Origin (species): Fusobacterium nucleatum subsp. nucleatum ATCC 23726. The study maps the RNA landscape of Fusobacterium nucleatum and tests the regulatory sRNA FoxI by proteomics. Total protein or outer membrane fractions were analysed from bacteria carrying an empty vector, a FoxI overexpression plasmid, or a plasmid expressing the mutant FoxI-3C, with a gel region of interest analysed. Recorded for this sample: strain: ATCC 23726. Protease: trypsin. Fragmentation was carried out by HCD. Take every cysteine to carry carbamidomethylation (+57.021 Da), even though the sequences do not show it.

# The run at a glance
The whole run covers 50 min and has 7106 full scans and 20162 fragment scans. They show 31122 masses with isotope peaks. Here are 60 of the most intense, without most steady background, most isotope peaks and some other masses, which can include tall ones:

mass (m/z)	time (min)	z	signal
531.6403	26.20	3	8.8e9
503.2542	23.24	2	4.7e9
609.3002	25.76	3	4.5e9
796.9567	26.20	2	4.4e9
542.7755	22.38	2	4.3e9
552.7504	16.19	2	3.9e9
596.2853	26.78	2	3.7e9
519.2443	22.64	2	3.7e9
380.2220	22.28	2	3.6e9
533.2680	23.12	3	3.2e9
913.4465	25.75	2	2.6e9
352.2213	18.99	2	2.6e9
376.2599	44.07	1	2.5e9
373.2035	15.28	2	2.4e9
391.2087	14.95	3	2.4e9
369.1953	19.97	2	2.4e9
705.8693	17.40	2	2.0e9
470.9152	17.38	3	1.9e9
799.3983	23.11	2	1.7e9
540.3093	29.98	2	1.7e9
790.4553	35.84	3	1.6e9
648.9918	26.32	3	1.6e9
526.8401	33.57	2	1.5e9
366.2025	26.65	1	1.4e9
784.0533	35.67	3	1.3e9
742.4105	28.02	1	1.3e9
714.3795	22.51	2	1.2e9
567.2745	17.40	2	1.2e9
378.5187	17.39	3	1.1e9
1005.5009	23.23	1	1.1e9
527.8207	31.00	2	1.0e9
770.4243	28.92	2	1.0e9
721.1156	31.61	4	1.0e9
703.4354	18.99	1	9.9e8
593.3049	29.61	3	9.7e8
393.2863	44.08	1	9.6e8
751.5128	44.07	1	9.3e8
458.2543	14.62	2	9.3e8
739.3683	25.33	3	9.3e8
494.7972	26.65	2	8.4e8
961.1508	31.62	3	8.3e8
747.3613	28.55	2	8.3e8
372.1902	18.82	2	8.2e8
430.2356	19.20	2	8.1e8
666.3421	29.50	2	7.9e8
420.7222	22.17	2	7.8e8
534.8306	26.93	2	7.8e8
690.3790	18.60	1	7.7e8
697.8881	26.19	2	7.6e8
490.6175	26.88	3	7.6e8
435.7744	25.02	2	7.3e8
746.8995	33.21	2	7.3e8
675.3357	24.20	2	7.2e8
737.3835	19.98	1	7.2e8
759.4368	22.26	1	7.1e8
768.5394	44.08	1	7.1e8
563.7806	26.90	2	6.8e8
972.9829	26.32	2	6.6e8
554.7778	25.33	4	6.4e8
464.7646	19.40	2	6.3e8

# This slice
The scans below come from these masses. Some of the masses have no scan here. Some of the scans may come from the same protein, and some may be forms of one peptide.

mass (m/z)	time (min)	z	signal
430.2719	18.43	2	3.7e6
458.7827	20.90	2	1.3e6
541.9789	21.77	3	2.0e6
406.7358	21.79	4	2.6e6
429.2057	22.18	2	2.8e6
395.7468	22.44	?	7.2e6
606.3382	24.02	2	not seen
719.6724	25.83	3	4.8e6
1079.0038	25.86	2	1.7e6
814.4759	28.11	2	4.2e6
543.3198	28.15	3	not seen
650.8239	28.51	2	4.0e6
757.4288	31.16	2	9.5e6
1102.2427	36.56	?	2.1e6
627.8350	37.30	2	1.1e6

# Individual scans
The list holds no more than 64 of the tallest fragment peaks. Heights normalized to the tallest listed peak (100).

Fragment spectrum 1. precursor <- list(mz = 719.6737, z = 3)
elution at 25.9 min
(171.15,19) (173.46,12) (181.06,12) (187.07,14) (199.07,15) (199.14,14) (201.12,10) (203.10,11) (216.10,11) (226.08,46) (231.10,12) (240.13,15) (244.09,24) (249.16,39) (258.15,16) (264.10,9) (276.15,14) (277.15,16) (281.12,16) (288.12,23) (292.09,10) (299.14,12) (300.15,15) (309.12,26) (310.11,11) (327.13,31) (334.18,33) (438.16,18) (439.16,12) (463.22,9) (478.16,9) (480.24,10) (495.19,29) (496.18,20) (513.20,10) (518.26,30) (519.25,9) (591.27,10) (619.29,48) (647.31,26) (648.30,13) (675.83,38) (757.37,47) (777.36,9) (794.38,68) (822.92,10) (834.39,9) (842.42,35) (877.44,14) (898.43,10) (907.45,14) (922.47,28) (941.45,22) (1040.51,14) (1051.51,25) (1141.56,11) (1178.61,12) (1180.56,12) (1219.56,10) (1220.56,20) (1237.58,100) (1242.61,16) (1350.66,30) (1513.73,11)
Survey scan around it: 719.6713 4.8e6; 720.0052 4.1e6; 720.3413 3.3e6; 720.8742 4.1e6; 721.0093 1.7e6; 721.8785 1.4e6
Proposed sequence: ENTEGLYIGEEKFENQEK
Conf.: 0.99
Matched peaks: 1237.58: y10; 794.38: y6; 619.29: y10 2+; 757.37: y12 2+; 226.08: b2-H2O; 249.16: internal LY-CO; 675.83: y11 2+; 842.42: y14 2+; 334.18: internal GLY; 327.13: b3-H2O; 518.26: y4; 1350.66: y11; 922.47: y7; 647.31: y5; 1051.51: y8; 244.09: b2; 288.12: internal TEG; 941.45: b16 2+; 1220.56: y10-NH3; 277.15: internal LY; 258.15: y2-H2O; 276.15: y2; 231.10: internal TE; 1180.56: y9; 203.10: internal TE-CO; 1513.73: y12; 216.10: a2; 1219.56: y10-H2O; 513.20: b5-H2O; 898.43: y15-NH3 2+; 777.36: y6-NH3; 463.22: internal EGLY

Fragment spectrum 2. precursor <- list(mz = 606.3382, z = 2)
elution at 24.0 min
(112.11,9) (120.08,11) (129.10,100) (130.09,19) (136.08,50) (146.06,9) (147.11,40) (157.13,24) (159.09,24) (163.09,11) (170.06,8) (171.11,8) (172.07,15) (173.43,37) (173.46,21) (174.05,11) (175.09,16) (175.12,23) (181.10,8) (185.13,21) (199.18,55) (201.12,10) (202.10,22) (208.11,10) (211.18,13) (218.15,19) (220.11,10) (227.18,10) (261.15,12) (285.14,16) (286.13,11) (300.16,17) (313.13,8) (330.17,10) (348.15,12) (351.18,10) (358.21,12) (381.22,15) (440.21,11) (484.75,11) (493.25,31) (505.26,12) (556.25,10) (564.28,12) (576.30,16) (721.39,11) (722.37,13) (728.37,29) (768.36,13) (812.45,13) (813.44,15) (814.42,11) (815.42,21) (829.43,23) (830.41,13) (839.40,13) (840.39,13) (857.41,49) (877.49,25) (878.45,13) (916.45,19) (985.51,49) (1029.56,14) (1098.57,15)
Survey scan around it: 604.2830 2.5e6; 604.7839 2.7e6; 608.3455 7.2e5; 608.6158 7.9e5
Proposed sequence: IIKEAFEYAK
Conf.: 0.99
Matched peaks: 129.10: y1-H2O; 199.18: a2; 136.08: imm(Y); 857.41: y7; 985.51: y8; 147.11: y1; 493.25: y8 2+; 728.37: y6; 218.15: y2; 130.09: y1-NH3; 381.22: y3; 1098.57: y9; 813.44: b7-H2O; 840.39: y7-NH3; 839.40: y7-H2O; 120.08: imm(F); 484.75: y8-NH3 2+; 814.42: b7-NH3; 227.18: b2; 201.12: y2-NH3

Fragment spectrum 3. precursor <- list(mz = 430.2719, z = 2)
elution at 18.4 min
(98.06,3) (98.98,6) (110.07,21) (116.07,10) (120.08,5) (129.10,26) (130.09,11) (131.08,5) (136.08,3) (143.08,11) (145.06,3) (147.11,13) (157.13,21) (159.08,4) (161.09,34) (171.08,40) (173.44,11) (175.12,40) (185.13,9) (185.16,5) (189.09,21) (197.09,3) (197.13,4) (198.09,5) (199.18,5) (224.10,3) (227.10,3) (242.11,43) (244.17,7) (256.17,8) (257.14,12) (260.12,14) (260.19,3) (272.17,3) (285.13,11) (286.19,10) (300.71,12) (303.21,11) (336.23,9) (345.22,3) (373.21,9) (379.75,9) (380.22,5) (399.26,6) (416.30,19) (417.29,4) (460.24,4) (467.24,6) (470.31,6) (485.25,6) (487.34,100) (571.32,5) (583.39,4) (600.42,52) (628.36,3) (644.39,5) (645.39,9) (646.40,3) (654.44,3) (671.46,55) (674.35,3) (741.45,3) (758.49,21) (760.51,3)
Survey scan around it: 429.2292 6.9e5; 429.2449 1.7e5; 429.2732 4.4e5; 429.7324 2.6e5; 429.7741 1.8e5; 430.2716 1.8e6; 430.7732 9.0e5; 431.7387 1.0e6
Proposed sequence: TSAIAIKR
Conf.: 0.99
Matched peaks: 487.34: y4; 671.46: y6; 600.42: y5; 242.11: b3-H2O; 171.08: b2-H2O; 175.12: y1; 161.09: a2; 758.49: y7; 157.13: internal AI-CO; 189.09: b2; 416.30: y3; 260.12: b3; 300.71: y5 2+; 303.21: y2; 286.19: y2-NH3; 185.13: internal AI; 379.75: y7 2+; 336.23: y6 2+; 373.21: b4; 256.17: internal AIA; 244.17: y4 2+; 470.31: y4-NH3; 131.08: internal SA-CO; 159.08: internal SA; 583.39: y5-NH3; 654.44: y6-NH3; 345.22: a4

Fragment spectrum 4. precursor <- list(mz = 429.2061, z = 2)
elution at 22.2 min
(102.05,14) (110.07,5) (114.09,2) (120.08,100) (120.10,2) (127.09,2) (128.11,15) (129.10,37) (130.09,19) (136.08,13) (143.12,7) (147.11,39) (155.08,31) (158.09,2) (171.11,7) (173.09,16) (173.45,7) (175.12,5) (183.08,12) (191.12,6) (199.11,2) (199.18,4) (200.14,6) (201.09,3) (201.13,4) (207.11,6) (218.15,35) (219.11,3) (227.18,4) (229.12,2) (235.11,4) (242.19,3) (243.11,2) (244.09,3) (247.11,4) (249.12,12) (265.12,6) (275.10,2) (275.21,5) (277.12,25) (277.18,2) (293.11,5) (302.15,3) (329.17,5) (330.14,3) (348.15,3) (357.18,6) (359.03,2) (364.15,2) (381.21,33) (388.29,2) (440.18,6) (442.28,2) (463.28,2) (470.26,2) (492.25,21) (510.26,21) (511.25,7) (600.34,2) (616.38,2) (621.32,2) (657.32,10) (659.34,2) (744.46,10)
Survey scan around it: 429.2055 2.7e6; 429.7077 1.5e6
Against scan 2, this peptide measures about 354.26 Da lighter. Recurring here: that scan's y1, y2 and y3.
Proposed sequence: EAFEYAK
Conf.: 0.99
Matched peaks: 120.08: imm(F); 147.11: y1; 129.10: y1-H2O; 218.15: y2; 381.21: y3; 277.12: internal FE; 510.26: y4; 492.25: y4-H2O; 130.09: y1-NH3; 173.09: a2; 102.05: a1; 136.08: imm(Y); 249.12: internal FE-CO; 183.08: b2-H2O; 657.32: y5; 265.12: internal EY-CO; 440.18: internal FEY; 200.14: y2-H2O; 191.12: internal AF-CO; 207.11: internal YA-CO; 293.11: internal EY; 235.11: internal YA; 201.13: y2-NH3; 201.09: b2; 330.14: b3-H2O; 348.15: b3; 219.11: internal AF; 364.15: internal EYA; 275.10: internal EY-H2O

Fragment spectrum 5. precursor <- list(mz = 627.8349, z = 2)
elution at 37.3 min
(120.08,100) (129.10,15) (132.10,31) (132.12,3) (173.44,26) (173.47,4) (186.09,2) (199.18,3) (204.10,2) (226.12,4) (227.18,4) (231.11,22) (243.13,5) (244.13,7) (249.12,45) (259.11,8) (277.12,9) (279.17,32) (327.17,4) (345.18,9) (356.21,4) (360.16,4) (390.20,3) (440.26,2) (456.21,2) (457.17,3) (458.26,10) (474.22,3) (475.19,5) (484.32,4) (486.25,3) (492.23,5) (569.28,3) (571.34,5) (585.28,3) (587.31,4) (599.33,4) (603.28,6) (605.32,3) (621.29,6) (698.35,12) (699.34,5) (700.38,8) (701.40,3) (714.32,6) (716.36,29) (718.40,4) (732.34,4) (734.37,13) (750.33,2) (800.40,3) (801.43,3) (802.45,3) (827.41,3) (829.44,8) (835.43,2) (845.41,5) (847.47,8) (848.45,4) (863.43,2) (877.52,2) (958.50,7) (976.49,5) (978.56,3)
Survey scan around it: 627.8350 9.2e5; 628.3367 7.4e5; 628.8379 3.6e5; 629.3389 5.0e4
Proposed sequence: EFTDKIIEFL
Conf.: 0.99
Matched peaks: 120.08: imm(F); 249.12: a2; 279.17: y2; 132.10: y1; 716.36: b6-H2O; 734.37: b6; 458.26: internal TDKI; 345.18: internal TDK; 277.12: b2; 259.11: b2-H2O; 829.44: b7-H2O; 847.47: b7; 958.50: b8-H2O; 244.13: internal DK; 603.28: b5-H2O; 621.29: b5; 976.49: b8; 475.19: b4-H2O; 243.13: internal IE; 327.17: internal TDK-H2O; 227.18: internal II; 360.16: b3-H2O; 390.20: y3-H2O; 978.56: y8; 199.18: internal II-CO; 877.52: y7

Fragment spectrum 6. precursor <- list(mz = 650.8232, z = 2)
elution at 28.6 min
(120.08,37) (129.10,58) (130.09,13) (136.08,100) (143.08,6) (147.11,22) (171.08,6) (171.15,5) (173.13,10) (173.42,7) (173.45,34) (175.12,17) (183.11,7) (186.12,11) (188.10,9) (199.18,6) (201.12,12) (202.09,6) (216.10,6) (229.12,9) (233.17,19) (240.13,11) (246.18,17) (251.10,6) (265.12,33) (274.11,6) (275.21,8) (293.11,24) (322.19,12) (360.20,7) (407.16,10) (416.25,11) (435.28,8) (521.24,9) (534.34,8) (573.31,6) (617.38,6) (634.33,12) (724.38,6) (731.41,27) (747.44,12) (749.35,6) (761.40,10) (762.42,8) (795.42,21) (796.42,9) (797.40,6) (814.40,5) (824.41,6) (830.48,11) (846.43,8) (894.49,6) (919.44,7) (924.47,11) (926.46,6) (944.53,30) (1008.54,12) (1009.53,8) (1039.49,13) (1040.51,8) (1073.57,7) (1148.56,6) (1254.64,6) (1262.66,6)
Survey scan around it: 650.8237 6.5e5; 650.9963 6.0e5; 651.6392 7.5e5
Proposed sequence: YENVNM[Oxidation]VIFR
Conf.: 0.99
Matched peaks: 136.08: imm(Y); 120.08: imm(F); 265.12: a2; 944.53: y8-CH4SO; 293.11: b2; 795.42: y6; 175.12: y1; 322.19: y2; 1008.54: y8; 407.16: b3; 534.34: y4; 435.28: y3; 360.20: internal M[Oxidation]VI; 617.38: y5-CH4SO; 894.49: y7

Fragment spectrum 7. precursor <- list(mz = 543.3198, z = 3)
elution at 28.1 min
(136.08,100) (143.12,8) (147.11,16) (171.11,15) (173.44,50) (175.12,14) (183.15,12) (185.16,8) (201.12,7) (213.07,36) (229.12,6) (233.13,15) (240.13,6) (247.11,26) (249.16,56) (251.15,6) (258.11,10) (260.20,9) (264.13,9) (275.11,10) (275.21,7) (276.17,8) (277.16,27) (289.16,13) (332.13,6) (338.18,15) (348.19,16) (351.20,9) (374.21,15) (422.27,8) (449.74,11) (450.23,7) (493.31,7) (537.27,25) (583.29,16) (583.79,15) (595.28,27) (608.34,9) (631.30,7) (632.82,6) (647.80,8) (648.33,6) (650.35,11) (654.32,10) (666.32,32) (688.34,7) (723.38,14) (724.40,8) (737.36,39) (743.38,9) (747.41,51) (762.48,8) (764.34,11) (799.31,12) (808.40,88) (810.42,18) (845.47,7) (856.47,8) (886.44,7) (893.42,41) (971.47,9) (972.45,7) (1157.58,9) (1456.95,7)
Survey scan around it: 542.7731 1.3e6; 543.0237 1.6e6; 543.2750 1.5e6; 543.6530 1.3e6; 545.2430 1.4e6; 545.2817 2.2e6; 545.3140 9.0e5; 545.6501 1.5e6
Proposed sequence: VAIKGPITTPIGEGFK
Conf.: 0.90
Matched peaks: 747.41: y7; 277.16: y2-NH3; 537.27: y5; 147.11: y1; 171.11: b2; 374.21: y7 2+; 650.35: y6; 351.20: y3; 276.17: y2-H2O; 762.48: b8-H2O; 143.12: a2

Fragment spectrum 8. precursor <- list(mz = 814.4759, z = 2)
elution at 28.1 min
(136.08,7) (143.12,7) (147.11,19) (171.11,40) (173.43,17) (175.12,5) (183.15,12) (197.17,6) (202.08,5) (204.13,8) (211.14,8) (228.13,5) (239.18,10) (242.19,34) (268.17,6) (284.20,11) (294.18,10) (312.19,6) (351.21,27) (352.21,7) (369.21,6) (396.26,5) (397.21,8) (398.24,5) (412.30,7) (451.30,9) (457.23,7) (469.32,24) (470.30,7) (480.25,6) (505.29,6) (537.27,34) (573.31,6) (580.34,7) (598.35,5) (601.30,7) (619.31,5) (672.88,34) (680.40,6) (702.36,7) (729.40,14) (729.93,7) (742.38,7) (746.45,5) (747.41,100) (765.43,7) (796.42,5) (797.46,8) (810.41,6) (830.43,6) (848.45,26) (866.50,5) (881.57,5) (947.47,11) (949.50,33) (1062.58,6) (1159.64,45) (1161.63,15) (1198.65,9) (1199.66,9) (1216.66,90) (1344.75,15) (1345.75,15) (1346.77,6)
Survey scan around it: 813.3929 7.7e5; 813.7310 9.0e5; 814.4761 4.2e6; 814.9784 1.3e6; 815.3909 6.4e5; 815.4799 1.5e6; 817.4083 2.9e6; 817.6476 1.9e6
The same neutral mass as scan 7, at another charge and at about the same time. Recurring here: scan 7's b2, y1, y3, y5 and y7.
Proposed sequence: VAIKGPITTPIGEGFK
Conf.: 0.99
Matched peaks: 747.41: y7; 1216.66: y12; 1159.64: y11; 171.11: b2; 672.88: y13 2+; 537.27: y5; 242.19: internal IK; 949.50: y9; 351.21: y3; 848.45: y8; 469.32: b5; 147.11: y1; 1345.75: y13 M+1; 1344.75: y13; 729.40: y7-H2O; 183.15: internal PI-CO; 284.20: b3; 294.18: y2; 451.30: b5-H2O; 1199.66: y12-H2O M+1; 1198.65: y12-H2O; 397.21: internal PIGE; 211.14: internal PI; 601.30: internal PIGEGF; 143.12: a2; 412.30: b4; 1062.58: y10; 268.17: internal GPI; 480.25: y4; 396.26: internal IKGP

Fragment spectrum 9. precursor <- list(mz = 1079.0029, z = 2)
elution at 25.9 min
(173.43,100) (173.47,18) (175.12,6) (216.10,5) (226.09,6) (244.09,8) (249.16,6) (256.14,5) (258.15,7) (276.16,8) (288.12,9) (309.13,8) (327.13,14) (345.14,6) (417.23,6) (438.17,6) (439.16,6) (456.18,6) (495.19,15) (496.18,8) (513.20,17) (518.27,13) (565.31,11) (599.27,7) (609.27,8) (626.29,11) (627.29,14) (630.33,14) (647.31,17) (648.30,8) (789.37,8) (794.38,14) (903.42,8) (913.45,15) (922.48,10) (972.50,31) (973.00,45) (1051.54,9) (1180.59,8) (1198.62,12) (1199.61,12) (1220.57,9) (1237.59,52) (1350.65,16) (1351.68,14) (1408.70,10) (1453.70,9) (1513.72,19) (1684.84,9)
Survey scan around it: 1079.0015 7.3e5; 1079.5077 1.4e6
The same neutral mass as scan 1, in a different charge state and at about the same time. The peaks in common include that scan's y2, y4, y5, y6, y7, y10, y11 and y12.
Proposed sequence: ENTEGLYIGEEKFENQEK
Conf.: 0.90
Matched peaks: 1237.59: y10; 1513.72: y12; 513.20: b5-H2O; 647.31: y5; 1350.65: y11; 327.13: b3-H2O; 794.38: y6; 518.27: y4; 626.29: b6-H2O; 922.48: y7; 1220.57: y10-NH3; 288.12: internal TEG; 244.09: b2; 903.42: b8-NH3; 276.16: y2; 258.15: y2-H2O; 456.18: b4-H2O; 226.09: b2-H2O; 345.14: b3; 216.10: a2

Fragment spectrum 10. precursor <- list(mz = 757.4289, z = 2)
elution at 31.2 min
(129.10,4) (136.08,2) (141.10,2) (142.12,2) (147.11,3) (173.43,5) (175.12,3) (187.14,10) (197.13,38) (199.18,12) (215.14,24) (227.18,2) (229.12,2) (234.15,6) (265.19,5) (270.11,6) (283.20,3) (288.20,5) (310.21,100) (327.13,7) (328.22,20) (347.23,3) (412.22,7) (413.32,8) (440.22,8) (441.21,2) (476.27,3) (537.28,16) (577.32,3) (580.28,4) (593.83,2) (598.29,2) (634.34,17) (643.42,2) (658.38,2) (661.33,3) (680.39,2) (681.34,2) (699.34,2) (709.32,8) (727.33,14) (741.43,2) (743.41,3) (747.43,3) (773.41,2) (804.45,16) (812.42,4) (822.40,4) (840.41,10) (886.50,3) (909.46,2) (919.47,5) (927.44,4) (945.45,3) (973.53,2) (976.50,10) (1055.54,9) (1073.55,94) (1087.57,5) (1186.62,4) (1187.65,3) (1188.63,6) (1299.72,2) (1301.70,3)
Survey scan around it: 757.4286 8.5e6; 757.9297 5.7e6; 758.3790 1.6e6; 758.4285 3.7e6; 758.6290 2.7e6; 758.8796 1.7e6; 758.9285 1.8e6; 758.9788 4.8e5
Proposed sequence: ITLIPGDGIGTEISK
Conf.: 0.99
Matched peaks: 310.21: b3-H2O; 1073.55: y11; 197.13: b2-H2O; 215.14: b2; 328.22: b3; 634.34: y6; 537.28: y11 2+; 804.45: y8; 199.18: internal LI-CO; 187.14: a2; 976.50: y10; 1055.54: y11-H2O; 440.22: internal PGDGI; 327.13: internal PGDG; 270.11: internal PGD; 234.15: y2; 919.47: y9; 129.10: y1-H2O; 1186.62: y12; 577.32: y5; 476.27: y4; 747.43: y7; 147.11: y1; 347.23: y3; 227.18: internal LI; 1299.72: y13; 593.83: y12 2+

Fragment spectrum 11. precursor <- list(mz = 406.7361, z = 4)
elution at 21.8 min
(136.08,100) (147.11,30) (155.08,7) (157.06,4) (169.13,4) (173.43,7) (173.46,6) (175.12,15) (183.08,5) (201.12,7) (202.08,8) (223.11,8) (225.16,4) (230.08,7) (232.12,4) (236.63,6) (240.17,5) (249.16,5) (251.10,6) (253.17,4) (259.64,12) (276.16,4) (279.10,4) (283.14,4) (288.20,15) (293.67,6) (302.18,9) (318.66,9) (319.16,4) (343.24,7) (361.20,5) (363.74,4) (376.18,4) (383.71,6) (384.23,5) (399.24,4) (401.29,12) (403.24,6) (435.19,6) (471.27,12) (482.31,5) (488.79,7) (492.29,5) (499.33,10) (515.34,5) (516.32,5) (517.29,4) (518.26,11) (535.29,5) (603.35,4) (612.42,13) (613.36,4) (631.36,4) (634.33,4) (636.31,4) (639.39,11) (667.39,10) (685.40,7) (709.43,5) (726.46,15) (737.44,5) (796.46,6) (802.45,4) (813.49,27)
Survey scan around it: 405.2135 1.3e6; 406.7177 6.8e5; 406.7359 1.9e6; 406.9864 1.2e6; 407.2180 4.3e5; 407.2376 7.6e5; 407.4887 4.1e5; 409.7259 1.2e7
Proposed sequence: KKYDLYSNIRPVK
Conf.: 0.99
Matched peaks: 136.08: imm(Y); 147.11: y1; 813.49: y7; 726.46: y6; 612.42: y5; 471.27: internal SNIR; 259.64: b4-NH3 2+; 518.26: b4-NH3; 499.33: y4; 202.08: internal SN; 223.11: internal YS-CO; 343.24: y3; 488.79: y8 2+; 796.46: y7-NH3; 403.24: b3-NH3; 251.10: internal YS; 240.17: b2-NH3; 709.43: y6-NH3; 535.29: b4; 482.31: y4-NH3; 279.10: internal YD; 631.36: b5-NH3; 363.74: y6 2+

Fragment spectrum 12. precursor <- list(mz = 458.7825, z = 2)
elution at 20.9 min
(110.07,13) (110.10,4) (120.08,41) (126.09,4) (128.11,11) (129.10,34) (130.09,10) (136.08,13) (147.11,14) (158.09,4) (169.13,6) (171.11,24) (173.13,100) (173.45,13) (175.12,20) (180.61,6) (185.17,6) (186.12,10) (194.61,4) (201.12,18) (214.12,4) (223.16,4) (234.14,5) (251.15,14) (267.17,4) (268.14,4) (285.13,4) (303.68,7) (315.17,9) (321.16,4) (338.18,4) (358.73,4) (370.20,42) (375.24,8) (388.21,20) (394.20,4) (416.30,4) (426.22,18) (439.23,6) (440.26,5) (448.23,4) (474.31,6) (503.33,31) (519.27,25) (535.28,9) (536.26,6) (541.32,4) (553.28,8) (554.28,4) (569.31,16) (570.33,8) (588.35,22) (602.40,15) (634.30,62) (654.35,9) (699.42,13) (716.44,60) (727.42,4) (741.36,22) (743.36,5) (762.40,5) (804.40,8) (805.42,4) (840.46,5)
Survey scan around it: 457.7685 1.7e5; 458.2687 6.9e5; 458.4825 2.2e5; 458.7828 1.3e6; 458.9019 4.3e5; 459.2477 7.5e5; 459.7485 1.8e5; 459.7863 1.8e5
Proposed sequence: SINVSLRK
Conf.: 0.95
Matched peaks: 173.13: a2; 716.44: y6; 129.10: y1-H2O; 503.33: y4; 201.12: b2; 602.40: y5; 147.11: y1; 699.42: y6-NH3; 130.09: y1-NH3; 315.17: b3; 358.73: y6 2+; 416.30: y3
Apparently also in the isolation window: HLHFVSTNTYR/3 at m/z 458.90, with 175.12: y1; 251.15: b2; 338.18: y2; 388.21: b3; 439.23: y3; 535.28: b4; 741.36: y6

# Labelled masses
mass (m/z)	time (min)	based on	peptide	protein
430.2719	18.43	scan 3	TSAIAIKR	icd
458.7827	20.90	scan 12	SINVSLRK	icd
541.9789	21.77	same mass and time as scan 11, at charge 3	KKYDLYSNIRPVK	icd
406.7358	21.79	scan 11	KKYDLYSNIRPVK	icd
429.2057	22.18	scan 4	EAFEYAK	icd
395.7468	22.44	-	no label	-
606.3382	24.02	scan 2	IIKEAFEYAK	icd
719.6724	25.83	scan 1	ENTEGLYIGEEKFENQEK	icd
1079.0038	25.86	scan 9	ENTEGLYIGEEKFENQEK	icd
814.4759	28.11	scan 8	VAIKGPITTPIGEGFK	icd
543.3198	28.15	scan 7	VAIKGPITTPIGEGFK	icd
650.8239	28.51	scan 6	YENVNM[Oxidation]VIFR	icd
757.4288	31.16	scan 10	ITLIPGDGIGTEISK	icd
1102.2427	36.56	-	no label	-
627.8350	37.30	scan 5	EFTDKIIEFL	icd

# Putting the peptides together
- Scans 1, 2, 3, 4, 5, 6, 7, 8, 9, 10, 11 and 12: 10 peptides of Putative isocitrate dehydrogenase, NAD-dependent (icd, D5RBR5). These scans cover residues 4-18, 63-98, 107-142, 151-160 and 324-333 of its 333 residues.